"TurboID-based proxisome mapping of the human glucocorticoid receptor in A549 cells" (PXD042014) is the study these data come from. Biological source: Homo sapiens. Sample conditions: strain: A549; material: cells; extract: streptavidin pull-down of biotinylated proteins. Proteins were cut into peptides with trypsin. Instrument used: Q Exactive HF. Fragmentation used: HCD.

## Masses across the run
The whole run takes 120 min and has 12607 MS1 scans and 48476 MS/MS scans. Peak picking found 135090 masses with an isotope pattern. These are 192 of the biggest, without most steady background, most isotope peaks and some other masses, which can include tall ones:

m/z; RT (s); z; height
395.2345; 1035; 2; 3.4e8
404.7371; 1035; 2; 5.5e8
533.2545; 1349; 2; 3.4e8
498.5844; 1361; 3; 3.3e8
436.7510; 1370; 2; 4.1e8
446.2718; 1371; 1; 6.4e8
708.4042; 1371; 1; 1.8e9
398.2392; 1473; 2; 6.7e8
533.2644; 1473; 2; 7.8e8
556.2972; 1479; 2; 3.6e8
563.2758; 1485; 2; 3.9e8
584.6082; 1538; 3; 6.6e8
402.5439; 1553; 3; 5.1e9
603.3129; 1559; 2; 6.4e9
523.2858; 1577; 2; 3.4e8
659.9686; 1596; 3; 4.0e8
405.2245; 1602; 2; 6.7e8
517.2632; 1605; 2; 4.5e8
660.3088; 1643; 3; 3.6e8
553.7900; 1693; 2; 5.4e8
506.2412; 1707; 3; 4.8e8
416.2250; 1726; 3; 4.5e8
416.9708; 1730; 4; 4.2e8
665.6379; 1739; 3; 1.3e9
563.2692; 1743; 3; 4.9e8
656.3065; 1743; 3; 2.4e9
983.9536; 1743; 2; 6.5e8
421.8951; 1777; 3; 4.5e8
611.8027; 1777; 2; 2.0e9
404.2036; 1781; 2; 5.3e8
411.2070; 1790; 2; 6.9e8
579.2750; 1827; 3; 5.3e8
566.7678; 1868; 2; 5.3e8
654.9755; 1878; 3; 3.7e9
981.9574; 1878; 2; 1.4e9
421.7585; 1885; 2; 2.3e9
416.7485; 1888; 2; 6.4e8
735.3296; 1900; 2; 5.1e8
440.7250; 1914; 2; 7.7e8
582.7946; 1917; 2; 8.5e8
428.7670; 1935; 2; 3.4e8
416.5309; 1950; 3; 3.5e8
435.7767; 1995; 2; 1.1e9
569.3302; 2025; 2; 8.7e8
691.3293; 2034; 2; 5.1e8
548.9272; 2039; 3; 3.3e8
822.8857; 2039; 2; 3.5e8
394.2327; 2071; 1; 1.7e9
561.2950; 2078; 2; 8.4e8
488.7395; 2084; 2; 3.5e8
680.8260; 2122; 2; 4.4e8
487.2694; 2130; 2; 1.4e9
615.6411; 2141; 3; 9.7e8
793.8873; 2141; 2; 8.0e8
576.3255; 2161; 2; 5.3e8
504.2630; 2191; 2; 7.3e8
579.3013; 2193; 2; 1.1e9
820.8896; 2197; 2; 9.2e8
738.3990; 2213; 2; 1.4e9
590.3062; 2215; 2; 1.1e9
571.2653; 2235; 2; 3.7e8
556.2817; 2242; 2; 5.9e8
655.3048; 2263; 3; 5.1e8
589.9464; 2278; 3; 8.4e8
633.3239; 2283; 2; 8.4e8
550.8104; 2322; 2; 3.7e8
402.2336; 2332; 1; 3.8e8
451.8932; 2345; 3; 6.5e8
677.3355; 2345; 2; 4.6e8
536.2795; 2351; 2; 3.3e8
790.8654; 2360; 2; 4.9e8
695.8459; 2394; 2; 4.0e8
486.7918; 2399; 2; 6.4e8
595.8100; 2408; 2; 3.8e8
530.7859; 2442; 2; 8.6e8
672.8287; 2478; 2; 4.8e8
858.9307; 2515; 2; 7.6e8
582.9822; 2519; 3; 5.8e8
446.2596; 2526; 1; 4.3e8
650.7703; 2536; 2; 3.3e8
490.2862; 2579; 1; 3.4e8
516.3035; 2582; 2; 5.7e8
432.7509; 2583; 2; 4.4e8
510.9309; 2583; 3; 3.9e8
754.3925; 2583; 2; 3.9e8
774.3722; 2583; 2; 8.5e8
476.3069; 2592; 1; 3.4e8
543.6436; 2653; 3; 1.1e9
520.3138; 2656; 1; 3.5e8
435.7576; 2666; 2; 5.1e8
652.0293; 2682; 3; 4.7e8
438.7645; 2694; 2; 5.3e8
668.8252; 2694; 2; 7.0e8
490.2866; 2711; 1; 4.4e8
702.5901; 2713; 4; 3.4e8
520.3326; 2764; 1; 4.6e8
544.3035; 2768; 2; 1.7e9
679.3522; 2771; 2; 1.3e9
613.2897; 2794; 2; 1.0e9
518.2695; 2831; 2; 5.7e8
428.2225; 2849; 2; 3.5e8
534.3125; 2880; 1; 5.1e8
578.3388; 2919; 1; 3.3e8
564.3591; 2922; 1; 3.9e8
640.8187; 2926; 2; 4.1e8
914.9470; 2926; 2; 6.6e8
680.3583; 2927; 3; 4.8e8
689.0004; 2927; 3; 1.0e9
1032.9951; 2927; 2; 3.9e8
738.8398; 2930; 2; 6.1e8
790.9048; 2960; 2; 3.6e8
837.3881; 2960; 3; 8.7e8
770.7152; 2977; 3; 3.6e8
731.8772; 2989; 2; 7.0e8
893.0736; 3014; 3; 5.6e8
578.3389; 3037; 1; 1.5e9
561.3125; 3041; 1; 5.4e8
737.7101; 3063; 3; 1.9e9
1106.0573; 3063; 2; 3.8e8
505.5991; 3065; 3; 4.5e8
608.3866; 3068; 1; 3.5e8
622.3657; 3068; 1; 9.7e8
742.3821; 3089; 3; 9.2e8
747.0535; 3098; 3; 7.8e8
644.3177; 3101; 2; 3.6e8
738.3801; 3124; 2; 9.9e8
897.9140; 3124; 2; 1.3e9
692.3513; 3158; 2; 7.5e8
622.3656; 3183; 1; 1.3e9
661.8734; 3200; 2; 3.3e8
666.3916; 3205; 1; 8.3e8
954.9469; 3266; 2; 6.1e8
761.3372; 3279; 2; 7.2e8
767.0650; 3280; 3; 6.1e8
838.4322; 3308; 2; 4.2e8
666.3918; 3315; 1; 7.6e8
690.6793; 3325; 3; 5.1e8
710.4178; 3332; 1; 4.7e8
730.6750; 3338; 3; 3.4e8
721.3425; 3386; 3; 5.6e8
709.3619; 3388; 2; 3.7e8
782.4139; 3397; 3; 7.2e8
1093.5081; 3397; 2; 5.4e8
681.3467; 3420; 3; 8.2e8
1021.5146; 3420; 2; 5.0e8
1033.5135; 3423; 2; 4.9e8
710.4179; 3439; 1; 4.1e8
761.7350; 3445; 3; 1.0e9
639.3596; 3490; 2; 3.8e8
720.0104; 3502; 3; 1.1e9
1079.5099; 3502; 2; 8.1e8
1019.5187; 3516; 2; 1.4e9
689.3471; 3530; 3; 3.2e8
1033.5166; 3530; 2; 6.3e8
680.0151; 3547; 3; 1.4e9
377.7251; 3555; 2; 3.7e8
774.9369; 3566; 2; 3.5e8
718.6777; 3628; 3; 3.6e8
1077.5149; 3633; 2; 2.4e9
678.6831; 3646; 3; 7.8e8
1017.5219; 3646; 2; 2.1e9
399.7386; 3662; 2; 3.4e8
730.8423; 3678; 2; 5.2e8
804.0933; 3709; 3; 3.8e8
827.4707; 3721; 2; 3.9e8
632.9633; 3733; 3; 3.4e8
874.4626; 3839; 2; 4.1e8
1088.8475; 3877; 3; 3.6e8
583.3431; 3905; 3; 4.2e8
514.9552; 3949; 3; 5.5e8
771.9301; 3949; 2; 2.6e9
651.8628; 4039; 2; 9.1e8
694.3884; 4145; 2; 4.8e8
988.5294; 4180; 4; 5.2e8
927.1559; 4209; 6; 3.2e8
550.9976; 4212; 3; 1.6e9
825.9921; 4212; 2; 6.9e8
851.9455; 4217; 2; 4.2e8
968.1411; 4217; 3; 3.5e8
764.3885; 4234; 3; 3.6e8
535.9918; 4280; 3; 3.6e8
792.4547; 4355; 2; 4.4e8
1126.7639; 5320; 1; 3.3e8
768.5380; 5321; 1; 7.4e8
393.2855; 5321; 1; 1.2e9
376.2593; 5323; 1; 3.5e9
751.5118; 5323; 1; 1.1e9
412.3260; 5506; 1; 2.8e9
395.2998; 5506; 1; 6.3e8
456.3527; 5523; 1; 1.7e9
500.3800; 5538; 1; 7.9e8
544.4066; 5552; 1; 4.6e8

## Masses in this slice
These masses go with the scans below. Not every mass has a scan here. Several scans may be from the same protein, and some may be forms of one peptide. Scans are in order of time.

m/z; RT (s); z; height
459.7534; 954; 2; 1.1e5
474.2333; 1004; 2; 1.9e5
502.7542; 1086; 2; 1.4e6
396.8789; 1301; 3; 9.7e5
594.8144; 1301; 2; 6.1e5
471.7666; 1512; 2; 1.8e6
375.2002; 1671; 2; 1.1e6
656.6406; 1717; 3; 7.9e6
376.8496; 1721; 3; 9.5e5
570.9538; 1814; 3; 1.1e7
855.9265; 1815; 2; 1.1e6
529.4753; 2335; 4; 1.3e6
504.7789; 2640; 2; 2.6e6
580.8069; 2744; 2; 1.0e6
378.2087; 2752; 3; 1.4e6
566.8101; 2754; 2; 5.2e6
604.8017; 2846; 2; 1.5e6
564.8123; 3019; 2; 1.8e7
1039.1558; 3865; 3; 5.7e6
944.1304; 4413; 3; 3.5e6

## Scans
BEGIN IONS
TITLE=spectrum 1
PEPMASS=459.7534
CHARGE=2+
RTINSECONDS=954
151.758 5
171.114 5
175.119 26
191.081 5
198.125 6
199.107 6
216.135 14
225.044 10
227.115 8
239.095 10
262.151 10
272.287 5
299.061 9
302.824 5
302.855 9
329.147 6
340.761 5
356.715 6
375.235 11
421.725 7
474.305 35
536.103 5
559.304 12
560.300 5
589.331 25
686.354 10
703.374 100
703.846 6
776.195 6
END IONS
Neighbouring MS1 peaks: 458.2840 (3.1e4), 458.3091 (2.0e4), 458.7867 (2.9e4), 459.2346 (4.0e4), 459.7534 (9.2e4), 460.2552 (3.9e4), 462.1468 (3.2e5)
Fragment annotation: y1 +R = 175.119, y2 +S = 262.151, y3 +L = 375.235, y4 +V = 474.305, y5 +D = 589.331, y6 +N = 703.374, b2 +SK = 216.135, y6-17 = 686.354, b2-18 = 198.125, b2-17 = 199.107, internal-NDV = 329.147
Best match: SKNDVLSR
Match confidence: confident
Source protein: Rab11 family-interacting protein 1 (RAB11FIP1, Q6WKZ4)

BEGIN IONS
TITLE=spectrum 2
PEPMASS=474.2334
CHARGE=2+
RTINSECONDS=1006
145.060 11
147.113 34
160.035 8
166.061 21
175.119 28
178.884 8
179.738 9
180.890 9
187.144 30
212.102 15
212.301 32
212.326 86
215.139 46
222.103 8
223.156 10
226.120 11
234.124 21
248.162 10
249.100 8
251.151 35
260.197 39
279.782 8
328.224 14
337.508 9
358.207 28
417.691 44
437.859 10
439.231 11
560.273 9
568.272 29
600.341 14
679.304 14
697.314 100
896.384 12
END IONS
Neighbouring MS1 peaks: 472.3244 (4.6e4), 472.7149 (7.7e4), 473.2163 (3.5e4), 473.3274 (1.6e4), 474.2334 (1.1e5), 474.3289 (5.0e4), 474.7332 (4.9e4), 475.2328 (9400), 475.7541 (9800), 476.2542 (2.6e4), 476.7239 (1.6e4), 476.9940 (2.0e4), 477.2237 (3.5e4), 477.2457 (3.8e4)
Fragment annotation: y1 +R = 175.119, y3 +YT = 439.231, y4 +E = 568.272, y5 +E = 697.314, y6^2+ +H = 417.691, b2 +LH = 251.151, y5-18 = 679.304, a2 = 223.156
Best match: LHEEYTR
Match confidence: confident
Source protein: Mediator of RNA polymerase II transcription subunit 16 (MED16, Q9Y2X0)

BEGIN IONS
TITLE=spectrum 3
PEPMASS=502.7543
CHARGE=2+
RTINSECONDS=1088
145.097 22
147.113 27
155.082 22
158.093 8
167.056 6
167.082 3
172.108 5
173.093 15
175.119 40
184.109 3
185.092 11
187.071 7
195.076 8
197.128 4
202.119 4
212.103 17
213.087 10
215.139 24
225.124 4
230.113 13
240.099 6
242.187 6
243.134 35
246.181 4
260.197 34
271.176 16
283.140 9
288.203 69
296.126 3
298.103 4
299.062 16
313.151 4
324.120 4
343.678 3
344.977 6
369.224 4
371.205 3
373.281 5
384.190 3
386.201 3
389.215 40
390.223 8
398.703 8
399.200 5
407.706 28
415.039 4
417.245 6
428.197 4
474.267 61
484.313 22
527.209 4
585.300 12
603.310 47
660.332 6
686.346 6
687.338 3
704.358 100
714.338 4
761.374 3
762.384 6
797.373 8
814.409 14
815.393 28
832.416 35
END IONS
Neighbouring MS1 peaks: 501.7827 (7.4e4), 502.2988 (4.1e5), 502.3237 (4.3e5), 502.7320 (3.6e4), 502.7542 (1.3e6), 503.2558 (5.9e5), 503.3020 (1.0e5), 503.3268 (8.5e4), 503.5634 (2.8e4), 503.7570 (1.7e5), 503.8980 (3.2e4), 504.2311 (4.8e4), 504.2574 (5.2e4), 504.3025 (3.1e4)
Fragment annotation: y1 +R = 175.119, y2 +L = 288.203, y3 +E = 417.245, y4 +G = 474.267, y5 +E = 603.310, y6 +T = 704.358, y7 +Q = 832.416, b2 +AT = 173.093, y1-17 = 158.093, y2-17 = 271.176, y5-18 = 585.300, y6-18 = 686.346, y6-18^2+ = 343.678, y7-18 = 814.409, y7-17 = 815.393, y7-18^2+ = 407.706, b2-18 = 155.082, b3-18 = 283.140, b4-18 = 384.190, a2 = 145.097, internal-EG = 187.071, internal-TQ-28 = 202.119, internal-TQ-18 = 212.103, internal-EL-28 = 215.139, internal-EL-18 = 225.124, internal-TQ = 230.113, internal-EL = 243.134
Best match: ATQTEGELR
Match confidence: confident
Source protein: BolA-like protein 3 (BOLA3, Q53S33)

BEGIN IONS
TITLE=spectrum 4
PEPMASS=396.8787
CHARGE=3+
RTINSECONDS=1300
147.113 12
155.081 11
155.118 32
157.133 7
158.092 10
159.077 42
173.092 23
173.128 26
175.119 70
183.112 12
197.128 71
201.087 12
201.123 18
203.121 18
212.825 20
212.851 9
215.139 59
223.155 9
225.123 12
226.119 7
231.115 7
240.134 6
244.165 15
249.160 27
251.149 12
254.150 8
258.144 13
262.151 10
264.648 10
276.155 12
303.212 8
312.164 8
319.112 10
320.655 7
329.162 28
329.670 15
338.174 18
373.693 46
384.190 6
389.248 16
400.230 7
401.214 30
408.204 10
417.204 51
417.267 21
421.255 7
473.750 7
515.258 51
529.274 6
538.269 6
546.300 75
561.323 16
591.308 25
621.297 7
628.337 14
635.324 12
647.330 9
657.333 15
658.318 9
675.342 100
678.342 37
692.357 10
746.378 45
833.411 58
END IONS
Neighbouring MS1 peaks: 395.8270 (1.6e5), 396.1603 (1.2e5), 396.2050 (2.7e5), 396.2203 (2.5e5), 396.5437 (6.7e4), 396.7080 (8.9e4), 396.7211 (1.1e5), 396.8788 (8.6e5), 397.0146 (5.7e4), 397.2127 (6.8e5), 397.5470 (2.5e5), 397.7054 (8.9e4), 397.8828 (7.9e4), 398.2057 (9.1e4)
Fragment annotation: y1 +R = 175.119, y2 +K = 303.212, y4 +EN = 546.300, y5 +E = 675.342, y5^2+ = 338.174, y6 +A = 746.378, y6^2+ = 373.693, y7 +S = 833.411, y7^2+ = 417.204, y8^2+ +L = 473.750, y1-17 = 158.092, y3-17 = 400.230, y4-17 = 529.274, y4-18^2+ = 264.648, y5-18 = 657.333, y5-17 = 658.318, y7-18^2+ = 408.204, b2-18 = 225.123, a2 = 215.139, internal-SA = 159.077, internal-AE-28 = 173.092, internal-LS-28 = 173.128, internal-LS-18 = 183.112, internal-AE = 201.087, internal-LS = 201.123
Best match: ELLSAEENKR
Match confidence: confident
Source protein: SAFB-like transcription modulator (SLTM, Q9NWH9)
Another precursor seems to contribute: HLAVMPHPER, charge 3, m/z 396.21; its peaks: b2 = 251.149, y3 = 401.214, b4 = 421.255, y4 = 538.269, y5 = 635.324

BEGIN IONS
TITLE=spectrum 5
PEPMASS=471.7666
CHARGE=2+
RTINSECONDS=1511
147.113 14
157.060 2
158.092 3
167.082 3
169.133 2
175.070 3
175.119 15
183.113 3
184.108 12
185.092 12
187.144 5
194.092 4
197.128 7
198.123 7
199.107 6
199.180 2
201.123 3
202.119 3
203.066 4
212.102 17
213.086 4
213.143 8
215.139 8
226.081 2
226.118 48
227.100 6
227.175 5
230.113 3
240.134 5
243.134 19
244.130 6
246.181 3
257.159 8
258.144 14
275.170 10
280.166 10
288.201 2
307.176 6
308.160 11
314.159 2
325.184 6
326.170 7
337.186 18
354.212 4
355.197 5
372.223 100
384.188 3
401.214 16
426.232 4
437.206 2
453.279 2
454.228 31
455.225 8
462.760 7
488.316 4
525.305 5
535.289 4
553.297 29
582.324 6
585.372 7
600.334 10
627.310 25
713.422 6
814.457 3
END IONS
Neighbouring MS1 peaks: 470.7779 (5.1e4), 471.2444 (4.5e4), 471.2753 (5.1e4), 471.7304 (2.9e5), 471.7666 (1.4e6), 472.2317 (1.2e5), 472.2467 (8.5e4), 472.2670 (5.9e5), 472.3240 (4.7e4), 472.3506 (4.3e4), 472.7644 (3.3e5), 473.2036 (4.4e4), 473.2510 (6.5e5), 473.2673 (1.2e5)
Fragment annotation: y1 +K = 147.113, y2 +Q = 275.170, y3 +P = 372.223, y5 +EV = 600.334, y6 +L = 713.422, b2 +QT = 230.113, y2-18 = 257.159, y2-17 = 258.144, y3-18 = 354.212, y3-17 = 355.197, y4-18 = 453.279, y5-18 = 582.324, b2-18 = 212.102, b2-17 = 213.086, b3-18 = 325.184, b3-17 = 326.170, b4-18 = 454.228, b5-18 = 553.297, a2 = 202.119, precursor-18^2+ = 462.760, internal-VP-28 = 169.133, internal-TL-28 = 187.144, internal-VP = 197.128, internal-PQ-28 = 198.123, internal-TL = 215.139, internal-PQ = 226.118, internal-LE = 243.134
Best match: QTLEVPQK
Match confidence: confident
Source protein: G patch domain-containing protein 1 (GPATCH1, Q9BRR8)

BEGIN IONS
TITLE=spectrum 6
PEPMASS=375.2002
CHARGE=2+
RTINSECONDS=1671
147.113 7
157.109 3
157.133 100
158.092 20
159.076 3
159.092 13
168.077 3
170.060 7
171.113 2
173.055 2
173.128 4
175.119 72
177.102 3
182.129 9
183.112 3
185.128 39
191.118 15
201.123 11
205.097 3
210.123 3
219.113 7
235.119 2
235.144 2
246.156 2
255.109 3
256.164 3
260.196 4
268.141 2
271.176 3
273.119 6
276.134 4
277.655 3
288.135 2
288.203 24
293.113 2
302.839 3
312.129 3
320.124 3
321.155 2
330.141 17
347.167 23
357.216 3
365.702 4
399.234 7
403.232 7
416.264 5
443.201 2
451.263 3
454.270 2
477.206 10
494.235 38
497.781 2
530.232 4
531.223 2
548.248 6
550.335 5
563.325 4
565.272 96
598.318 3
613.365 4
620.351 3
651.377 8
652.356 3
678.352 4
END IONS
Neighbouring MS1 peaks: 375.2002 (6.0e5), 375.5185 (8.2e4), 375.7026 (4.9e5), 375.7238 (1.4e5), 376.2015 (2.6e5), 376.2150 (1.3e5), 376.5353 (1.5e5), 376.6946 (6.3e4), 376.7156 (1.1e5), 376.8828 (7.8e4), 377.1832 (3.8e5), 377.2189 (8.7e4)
Fragment annotation: y1 +R = 175.119, y3 +GD = 347.167, y4 +F = 494.235, y5 +A = 565.272, y6 +L = 678.352, b2 +AL = 185.128, b3 +A = 256.164, b4 +F = 403.232, y1-18 = 157.109, y1-17 = 158.092, y2-17 = 273.119, y3-17 = 330.141, y4-17 = 477.206, y5-17 = 548.248, a2 = 157.133, internal-GD = 173.055, internal-FG-28 = 177.102, internal-AF-28 = 191.118, internal-FG = 205.097, internal-AF = 219.113, internal-AFG = 276.134, internal-FGD = 320.124
Best match: ALAFGDR
Match confidence: confident
Source protein: Malonate--CoA ligase ACSF3, mitochondrial (ACSF3, Q4G176)

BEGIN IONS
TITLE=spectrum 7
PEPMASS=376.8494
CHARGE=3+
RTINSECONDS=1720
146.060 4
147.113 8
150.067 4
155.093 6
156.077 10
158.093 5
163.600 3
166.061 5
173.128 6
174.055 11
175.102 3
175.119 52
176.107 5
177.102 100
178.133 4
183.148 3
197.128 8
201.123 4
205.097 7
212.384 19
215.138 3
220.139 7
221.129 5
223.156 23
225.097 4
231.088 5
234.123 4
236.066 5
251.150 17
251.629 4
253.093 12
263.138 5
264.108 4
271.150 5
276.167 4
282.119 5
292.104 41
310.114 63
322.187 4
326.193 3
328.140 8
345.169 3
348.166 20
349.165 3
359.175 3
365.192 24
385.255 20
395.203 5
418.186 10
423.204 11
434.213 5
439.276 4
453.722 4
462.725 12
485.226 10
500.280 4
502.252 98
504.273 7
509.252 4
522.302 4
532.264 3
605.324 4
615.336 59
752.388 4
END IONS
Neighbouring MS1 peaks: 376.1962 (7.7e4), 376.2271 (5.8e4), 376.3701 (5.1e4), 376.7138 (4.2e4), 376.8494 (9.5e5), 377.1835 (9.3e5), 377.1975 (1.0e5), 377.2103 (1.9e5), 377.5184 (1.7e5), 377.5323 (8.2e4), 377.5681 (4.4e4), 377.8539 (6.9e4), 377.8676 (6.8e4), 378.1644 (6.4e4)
Fragment annotation: y1 +R = 175.119, y2 +W[Trp->Kynurenin] = 365.192, y3 +H = 502.252, y3^2+ = 251.629, y4 +I = 615.336, y5 +H = 752.388, y6^2+ +D = 434.213, y7^2+ +G = 462.725, b2 +GF = 205.097, y1-17 = 158.093, y2-17 = 348.166, y3-17 = 485.226, y7-18^2+ = 453.722, a2 = 177.102, a3 = 234.123, internal-HI-28 = 223.156, internal-DH-28 = 225.097, internal-HI = 251.150, internal-DH = 253.093, internal-GDH = 310.114, internal-HW[Trp->Kynurenin] = 328.140
Best match: GFGDHIHW[Trp->Kynurenin]R
Match confidence: probable
Source protein: Thioredoxin domain-containing protein 12 (TXNDC12, O95881)

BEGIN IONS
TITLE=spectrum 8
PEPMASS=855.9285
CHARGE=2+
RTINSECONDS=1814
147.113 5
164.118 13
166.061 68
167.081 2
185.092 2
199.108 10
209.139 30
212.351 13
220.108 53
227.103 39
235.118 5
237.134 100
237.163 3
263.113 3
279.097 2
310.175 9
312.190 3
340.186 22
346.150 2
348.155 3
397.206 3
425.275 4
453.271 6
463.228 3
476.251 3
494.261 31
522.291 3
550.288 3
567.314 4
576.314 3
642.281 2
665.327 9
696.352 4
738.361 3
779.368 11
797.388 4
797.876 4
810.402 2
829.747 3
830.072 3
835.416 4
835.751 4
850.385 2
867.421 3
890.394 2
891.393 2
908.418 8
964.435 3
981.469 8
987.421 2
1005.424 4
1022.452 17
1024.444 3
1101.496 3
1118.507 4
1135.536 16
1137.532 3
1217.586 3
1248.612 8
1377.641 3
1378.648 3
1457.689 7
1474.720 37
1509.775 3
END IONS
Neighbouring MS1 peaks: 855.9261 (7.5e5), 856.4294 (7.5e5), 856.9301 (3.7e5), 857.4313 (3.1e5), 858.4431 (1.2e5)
Fragment annotation: y1 +K = 147.113, y2 +Y = 310.175, y3 +S = 397.206, y4 +P = 494.261, y6 +GN = 665.327, y7 +N = 779.368, y8 +E = 908.418, y9 +N = 1022.452, y10 +I = 1135.536, y11 +I = 1248.612, y12 +E = 1377.641, y13 +P = 1474.720, b2 +VH = 237.134, b4 +PE = 463.228, b5 +I = 576.314, b11 = 1217.586, y4-18 = 476.251, y8-18 = 890.394, y8-17 = 891.393, y9-17 = 1005.424, y10-17 = 1118.507, y13-17 = 1457.689, y14-18^2+ = 797.388, y14-17^2+ = 797.876, a2 = 209.139, internal-PS-18 = 167.081, internal-PS = 185.092, internal-PE-28 = 199.108, internal-PE = 227.103, internal-HP = 235.118, internal-PEI = 340.186, internal-PSY = 348.155, internal-PEII = 453.271, internal-PEIIN = 567.314, internal-PEIINE = 696.352, y12 isotope = 1378.648
Best match: VHPEIINENGNPSYK
Match confidence: confident
Source protein: Thioredoxin domain-containing protein 12 (TXNDC12, O95881)

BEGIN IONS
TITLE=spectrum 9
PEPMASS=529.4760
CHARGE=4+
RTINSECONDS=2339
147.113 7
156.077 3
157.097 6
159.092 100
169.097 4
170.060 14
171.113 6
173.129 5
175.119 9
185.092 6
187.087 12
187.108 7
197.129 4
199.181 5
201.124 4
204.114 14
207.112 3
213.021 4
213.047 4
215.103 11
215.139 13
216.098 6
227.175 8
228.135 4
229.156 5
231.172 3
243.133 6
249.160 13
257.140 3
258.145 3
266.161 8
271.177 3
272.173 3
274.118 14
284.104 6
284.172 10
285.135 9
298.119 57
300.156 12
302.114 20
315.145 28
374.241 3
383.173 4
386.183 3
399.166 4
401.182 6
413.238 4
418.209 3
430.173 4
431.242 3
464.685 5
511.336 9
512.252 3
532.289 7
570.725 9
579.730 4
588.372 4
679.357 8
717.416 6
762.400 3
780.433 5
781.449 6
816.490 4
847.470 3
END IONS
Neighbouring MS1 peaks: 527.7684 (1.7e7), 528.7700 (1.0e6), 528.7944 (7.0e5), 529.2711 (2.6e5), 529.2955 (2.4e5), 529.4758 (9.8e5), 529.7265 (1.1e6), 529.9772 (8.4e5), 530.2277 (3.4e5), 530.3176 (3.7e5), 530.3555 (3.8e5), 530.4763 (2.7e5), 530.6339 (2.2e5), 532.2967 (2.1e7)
Fragment annotation: y1 +K = 147.113, y2 +H = 284.172, y3 +F = 431.242, y4 +T = 532.289, y5 +F = 679.357, b2 +PS = 185.092, b7^2+ = 399.166, b8^2+ +M = 464.685, b10^2+ +ET = 579.730, y2-18 = 266.161, b10-18^2+ = 570.725, a2 = 157.097
Best match: PSQM[Oxidation]EHAMETM[Oxidation]MFTFHK
Match confidence: possible
Other candidates: PSQM[Oxidation]EHAMETMM[Oxidation]FTFHK [unlikely]; PSQMEHAM[Oxidation]ETM[Oxidation]MFTFHK [unlikely]; PSQMEHAM[Oxidation]ETMM[Oxidation]FTFHK [unlikely]
Source protein: Protein S100-A10 (S100A10, P60903)

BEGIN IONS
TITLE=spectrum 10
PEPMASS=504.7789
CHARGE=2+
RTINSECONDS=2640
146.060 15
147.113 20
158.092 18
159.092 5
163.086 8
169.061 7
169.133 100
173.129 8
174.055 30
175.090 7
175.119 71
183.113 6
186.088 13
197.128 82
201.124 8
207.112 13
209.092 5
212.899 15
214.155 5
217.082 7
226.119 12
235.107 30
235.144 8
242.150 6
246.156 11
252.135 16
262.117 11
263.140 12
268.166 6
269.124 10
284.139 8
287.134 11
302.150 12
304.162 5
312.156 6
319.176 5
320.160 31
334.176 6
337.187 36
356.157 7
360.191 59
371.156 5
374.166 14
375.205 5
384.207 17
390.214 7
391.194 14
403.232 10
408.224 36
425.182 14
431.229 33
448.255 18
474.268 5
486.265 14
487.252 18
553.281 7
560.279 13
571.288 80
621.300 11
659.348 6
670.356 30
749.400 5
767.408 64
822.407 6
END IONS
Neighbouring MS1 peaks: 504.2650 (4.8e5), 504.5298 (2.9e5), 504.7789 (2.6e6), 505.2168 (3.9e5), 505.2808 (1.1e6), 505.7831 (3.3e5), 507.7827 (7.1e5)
Fragment annotation: y1 +K = 147.113, y2 +W[Trp->Kynurenin] = 337.187, y3 +A = 408.224, y4 +Y = 571.288, y5 +V = 670.356, y6 +P = 767.408, y6^2+ = 384.207, b3 +AGI = 242.150, y2-18 = 319.176, y2-17 = 320.160, y3-18 = 390.214, y3-17 = 391.194, y4-18 = 553.281, a3 = 214.155, internal-GIP = 268.166, internal-VYA = 334.176, internal-PVY = 360.191, internal-YAW[Trp->Kynurenin] = 425.182, internal-PVYA = 431.229, internal-PVYAW[Trp->Kynurenin] = 621.300, imm W = 159.092
Best match: AGIPVYAW[Trp->Kynurenin]K
Match confidence: probable
Source protein: Adenosylhomocysteinase (AHCY, P23526)

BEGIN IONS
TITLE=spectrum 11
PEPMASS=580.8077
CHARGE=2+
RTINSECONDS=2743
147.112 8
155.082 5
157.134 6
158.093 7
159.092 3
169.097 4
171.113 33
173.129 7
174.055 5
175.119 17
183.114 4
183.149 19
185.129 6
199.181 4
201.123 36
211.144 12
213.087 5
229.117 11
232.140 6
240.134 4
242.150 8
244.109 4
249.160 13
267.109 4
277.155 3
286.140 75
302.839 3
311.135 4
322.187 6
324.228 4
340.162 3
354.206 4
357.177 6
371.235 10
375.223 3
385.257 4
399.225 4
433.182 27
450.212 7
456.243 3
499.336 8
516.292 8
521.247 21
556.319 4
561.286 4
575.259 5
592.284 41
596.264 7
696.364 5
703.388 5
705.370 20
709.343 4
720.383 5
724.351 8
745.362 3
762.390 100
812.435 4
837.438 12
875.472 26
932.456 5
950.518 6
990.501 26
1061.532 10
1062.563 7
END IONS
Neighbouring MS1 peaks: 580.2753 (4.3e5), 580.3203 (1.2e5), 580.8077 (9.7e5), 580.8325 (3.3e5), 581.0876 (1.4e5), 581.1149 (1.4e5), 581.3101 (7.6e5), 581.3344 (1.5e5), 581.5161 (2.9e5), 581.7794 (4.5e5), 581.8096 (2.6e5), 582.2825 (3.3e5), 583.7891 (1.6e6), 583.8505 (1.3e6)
Fragment annotation: y1 +R = 175.119, y2 +G = 232.140, y3 +W[Dioxidation] = 450.212, y4 +A = 521.247, y5 +A = 592.284, y6 +L = 705.370, y7 +G = 762.390, y8 +I = 875.472, y9 +D = 990.501, y10 +A = 1061.532, b2 +VA = 171.113, b3 +D = 286.140, b4 +I = 399.225, b5 +G = 456.243, y1-17 = 158.093, y3-17 = 433.182, y5-17 = 575.259, y7-17 = 745.362, internal-LA-28 = 157.134, internal-LA = 185.129, internal-DI-28 = 201.123, internal-DI = 229.117, internal-GLA = 242.150, internal-ADIG = 357.177, imm W = 159.092
Best match: VADIGLAAW[Dioxidation]GR
Match confidence: probable
Source protein: Adenosylhomocysteinase (AHCY, P23526)

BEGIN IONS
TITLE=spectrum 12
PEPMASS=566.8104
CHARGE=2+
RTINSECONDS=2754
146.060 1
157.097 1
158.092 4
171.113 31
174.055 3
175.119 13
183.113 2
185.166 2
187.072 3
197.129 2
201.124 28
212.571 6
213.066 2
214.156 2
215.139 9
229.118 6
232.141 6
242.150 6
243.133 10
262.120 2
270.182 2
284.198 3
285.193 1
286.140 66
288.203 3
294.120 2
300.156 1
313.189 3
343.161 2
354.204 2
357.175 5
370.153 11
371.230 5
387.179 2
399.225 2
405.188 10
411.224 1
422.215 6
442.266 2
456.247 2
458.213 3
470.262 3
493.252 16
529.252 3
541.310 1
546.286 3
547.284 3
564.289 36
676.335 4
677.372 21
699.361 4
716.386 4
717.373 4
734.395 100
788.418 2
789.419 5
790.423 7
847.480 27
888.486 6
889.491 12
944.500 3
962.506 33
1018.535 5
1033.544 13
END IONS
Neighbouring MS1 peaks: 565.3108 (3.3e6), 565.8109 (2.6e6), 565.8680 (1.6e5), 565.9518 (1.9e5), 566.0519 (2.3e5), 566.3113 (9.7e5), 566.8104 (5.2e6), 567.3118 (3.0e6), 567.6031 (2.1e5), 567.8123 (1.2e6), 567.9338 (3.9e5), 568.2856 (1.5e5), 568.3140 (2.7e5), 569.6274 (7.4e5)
Relative to scan 11, the neutral mass is about 27.99 Da lighter. Recurring here: that scan's b2, b3, b4, b5, y1 and y2. Moved by the same mass: scan 11's y3 to 422.215, y4 to 493.252, y5 to 564.289, y6 to 677.372, y7 to 734.395.
Fragment annotation: y1 +R = 175.119, y2 +G = 232.141, y3 +W[Trp->Kynurenin] = 422.215, y4 +A = 493.252, y5 +A = 564.289, y6 +L = 677.372, y7 +G = 734.395, y8 +I = 847.480, y9 +D = 962.506, y10 +A = 1033.544, b2 +VA = 171.113, b3 +D = 286.140, b4 +I = 399.225, b5 +G = 456.247, y1-17 = 158.092, y3-17 = 405.188, y7-17 = 717.373, y9-18 = 944.500, a4 = 371.230, internal-AD = 187.072, internal-DI-28 = 201.124, internal-DI = 229.118, internal-GLA = 242.150, internal-AW[Trp->Kynurenin] = 262.120, internal-IGL = 284.198, internal-ADI = 300.156, internal-GLAA = 313.189, internal-ADIG = 357.175
Best match: VADIGLAAW[Trp->Kynurenin]GR
Match confidence: probable
Source protein: Adenosylhomocysteinase (AHCY, P23526)

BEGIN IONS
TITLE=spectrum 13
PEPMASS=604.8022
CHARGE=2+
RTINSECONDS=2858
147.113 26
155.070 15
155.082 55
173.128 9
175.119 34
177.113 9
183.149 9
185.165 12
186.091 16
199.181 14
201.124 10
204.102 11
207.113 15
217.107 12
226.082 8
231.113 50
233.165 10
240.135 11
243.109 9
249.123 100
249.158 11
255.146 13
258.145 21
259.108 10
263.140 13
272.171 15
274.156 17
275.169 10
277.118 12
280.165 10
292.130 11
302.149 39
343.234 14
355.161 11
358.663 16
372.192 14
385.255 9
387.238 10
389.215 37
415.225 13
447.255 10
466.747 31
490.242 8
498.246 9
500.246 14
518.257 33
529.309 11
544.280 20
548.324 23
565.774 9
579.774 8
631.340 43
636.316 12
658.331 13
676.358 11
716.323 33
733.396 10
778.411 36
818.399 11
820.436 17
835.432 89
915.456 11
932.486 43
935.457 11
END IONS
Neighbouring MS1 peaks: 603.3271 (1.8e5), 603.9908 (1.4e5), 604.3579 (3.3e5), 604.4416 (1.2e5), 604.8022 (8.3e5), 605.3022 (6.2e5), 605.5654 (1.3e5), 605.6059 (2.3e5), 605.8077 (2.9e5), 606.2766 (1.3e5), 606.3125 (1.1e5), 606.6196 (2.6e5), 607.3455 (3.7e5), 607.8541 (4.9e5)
Fragment annotation: y1 +K = 147.113, y2 +Q = 275.169, y3 +N = 389.215, y4 +E = 518.257, y5 +L = 631.340, y6 +F = 778.411, y7 +G = 835.432, y8 +P = 932.486, y8^2+ = 466.747, b2 +EF = 277.118, y2-17 = 258.145, y3-17 = 372.192, y4-18 = 500.246, y7-17 = 818.399, y8-17 = 915.456, b2-18 = 259.108, a2 = 249.123, internal-PG = 155.082, internal-NQ = 243.109, internal-FPG = 302.149, internal-PGFLE = 544.280
Best match: EFPGFLENQK
Match confidence: confident
Source protein: Protein S100-A10 (S100A10, P60903)

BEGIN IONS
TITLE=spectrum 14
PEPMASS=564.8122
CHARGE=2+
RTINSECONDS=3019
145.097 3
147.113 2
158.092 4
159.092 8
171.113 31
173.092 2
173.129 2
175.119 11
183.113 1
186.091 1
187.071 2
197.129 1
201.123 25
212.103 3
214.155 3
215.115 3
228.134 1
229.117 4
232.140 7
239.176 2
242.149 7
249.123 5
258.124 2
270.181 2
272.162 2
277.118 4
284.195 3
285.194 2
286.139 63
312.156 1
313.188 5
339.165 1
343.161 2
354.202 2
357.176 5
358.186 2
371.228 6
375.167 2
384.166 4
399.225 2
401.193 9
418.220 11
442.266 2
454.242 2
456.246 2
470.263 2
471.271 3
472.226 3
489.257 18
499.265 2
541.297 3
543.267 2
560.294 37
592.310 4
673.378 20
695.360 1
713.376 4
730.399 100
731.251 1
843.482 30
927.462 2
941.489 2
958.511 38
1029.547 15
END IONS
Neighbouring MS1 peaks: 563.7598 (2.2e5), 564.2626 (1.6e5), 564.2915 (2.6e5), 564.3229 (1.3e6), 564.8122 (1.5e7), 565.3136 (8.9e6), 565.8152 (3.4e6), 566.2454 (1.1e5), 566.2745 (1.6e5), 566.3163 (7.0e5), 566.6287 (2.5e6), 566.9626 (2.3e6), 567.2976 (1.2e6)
Relative to scan 12, this peptide measures about 4.00 Da lighter. The peaks in common include that scan's b2, b3, b4, b5, y1 and y2. Moved by the same mass: that scan's y3 to 418.220, y4 to 489.257, y5 to 560.294, y6 to 673.378, y7 to 730.399.
Fragment annotation: y1 +R = 175.119, y2 +G = 232.140, y3 +W = 418.220, y4 +A = 489.257, y5 +A = 560.294, y6 +L = 673.378, y7 +G = 730.399, y8 +I = 843.482, y9 +D = 958.511, y10 +A = 1029.547, b2 +VA = 171.113, b3 +D = 286.139, b4 +I = 399.225, b5 +G = 456.246, y1-17 = 158.092, y2-17 = 215.115, y3-17 = 401.193, y4-17 = 472.226, y5-17 = 543.267, y7-17 = 713.376, y9-17 = 941.489, a4 = 371.228, internal-AD = 187.071, internal-DI-28 = 201.123, internal-DI = 229.117, internal-GLA = 242.149, internal-AW = 258.124, internal-IGL = 284.195, internal-GLAA = 313.188, internal-ADIG = 357.176, imm W = 159.092
Best match: VADIGLAAWGR
Match confidence: confident
Source protein: Adenosylhomocysteinase (AHCY, P23526)

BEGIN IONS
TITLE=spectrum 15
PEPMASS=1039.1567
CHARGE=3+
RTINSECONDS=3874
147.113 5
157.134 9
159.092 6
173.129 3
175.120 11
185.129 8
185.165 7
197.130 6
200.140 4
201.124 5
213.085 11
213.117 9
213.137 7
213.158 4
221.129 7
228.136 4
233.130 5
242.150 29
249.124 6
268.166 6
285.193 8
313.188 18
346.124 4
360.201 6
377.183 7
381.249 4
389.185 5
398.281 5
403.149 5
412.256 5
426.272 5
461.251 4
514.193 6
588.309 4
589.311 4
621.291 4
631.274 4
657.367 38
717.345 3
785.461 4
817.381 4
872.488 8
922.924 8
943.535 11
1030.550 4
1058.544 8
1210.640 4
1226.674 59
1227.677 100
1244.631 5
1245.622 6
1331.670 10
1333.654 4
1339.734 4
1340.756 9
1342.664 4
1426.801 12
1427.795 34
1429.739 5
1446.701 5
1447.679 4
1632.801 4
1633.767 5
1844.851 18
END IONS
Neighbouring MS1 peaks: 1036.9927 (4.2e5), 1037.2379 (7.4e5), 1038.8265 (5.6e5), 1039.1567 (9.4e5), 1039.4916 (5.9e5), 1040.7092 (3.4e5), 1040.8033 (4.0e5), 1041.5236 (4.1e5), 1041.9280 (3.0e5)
Fragment annotation: y1 +R = 175.120, y3 +NA = 360.201, y4 +T = 461.251, y6 +PV = 657.367, y7 +K = 785.461, y8 +S = 872.488, y9 +A = 943.535, y10 +D = 1058.544, y11 +W = 1244.631, y12 +S = 1331.670, y13 +D = 1446.701, y14 +W = 1632.801, y16 +PD = 1844.851, y16^2+ = 922.924, b2 +AL = 185.129, b3 +G = 242.150, b4 +A = 313.188, b5 +L = 426.272, a2 = 157.134, a4 = 285.193, internal-PGL = 268.166, internal-SKPV = 412.256, internal-PDWD = 514.193, imm W = 159.092
Best match: ALGALVDSCAPGLCPDWDSWDASKPVTNAR
Match confidence: confident
Source protein: Filamin-A (FLNA, P21333)

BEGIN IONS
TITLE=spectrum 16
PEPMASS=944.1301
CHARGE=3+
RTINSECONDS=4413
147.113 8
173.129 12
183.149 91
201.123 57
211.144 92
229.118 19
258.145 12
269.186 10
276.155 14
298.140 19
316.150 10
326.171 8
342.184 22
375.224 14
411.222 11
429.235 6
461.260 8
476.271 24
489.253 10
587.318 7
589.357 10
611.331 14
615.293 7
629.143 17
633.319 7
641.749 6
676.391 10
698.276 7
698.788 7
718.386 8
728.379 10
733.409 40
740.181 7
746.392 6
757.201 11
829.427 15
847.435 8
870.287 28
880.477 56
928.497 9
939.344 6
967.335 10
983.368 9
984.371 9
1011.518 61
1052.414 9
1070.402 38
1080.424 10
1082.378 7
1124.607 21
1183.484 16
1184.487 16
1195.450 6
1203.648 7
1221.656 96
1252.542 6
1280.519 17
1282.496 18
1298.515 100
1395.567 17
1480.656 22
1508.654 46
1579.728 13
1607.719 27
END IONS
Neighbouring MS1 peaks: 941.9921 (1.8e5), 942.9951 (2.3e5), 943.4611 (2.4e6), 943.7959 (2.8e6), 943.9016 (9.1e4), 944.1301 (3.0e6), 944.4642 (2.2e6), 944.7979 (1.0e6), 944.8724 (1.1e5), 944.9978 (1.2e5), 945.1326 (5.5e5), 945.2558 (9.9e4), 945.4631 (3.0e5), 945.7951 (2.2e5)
Fragment annotation: y1 +K = 147.113, y2 +E = 276.155, y3 +V = 375.224, y4 +T = 476.271, y5 +L = 589.357, y6 +S = 676.391, y7 +G = 733.409, y8 +F = 880.477, y9 +M = 1011.518, y10 +L = 1124.607, y11 +P = 1221.656, y11^2+ = 611.331, b2 +DI = 229.118, b3 +S = 316.150, b4 +I = 429.235, y2-18 = 258.145, y11-18 = 1203.648, b3-18 = 298.140, b4-18 = 411.222, a2 = 201.123, internal-DPL = 326.171, internal-PLM = 342.184, internal-PLMF = 489.253
Best match: DISILQCHGDCDPLVPLMFGSLTVEK
Match confidence: confident
Source protein: Acyl-protein thioesterase 1 (LYPLA1, O75608)

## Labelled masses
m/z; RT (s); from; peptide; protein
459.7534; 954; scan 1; SKNDVLSR; RAB11FIP1
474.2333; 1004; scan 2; LHEEYTR; MED16
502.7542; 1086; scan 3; ATQTEGELR; BOLA3
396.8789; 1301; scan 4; ELLSAEENKR; SLTM
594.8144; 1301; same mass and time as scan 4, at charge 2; ELLSAEENKR; SLTM
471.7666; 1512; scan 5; QTLEVPQK; GPATCH1
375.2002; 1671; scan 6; ALAFGDR; ACSF3
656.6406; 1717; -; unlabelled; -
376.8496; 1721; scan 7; GFGDHIHW[Trp->Kynurenin]R; TXNDC12
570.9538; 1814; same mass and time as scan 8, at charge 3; VHPEIINENGNPSYK; TXNDC12
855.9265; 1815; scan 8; VHPEIINENGNPSYK; TXNDC12
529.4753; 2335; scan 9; PSQM[Oxidation]EHAMETM[Oxidation]MFTFHK (site uncertain); S100A10
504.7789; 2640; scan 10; AGIPVYAW[Trp->Kynurenin]K; AHCY
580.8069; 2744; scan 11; VADIGLAAW[Dioxidation]GR; AHCY
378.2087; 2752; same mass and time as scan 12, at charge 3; VADIGLAAW[Trp->Kynurenin]GR; AHCY
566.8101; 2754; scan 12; VADIGLAAW[Trp->Kynurenin]GR; AHCY
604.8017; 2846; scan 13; EFPGFLENQK; S100A10
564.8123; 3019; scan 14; VADIGLAAWGR; AHCY
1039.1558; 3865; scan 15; ALGALVDSCAPGLCPDWDSWDASKPVTNAR; FLNA
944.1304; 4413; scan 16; DISILQCHGDCDPLVPLMFGSLTVEK; LYPLA1

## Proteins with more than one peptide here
- Scans 7 and 8: 2 peptides of Thioredoxin domain-containing protein 12 (TXNDC12, O95881). These scans cover residues 33-41 and 124-138 of its 172 residues.
- Scans 9 and 13: 2 peptides of Protein S100-A10 (S100A10, P60903). These scans cover residues 2-18 and 38-47 of its 97 residues.
- Scans 10, 11, 12 and 14: 2 peptides of Adenosylhomocysteinase (AHCY, P23526). These scans cover residues 9-19 and 95-103 of its 432 residues.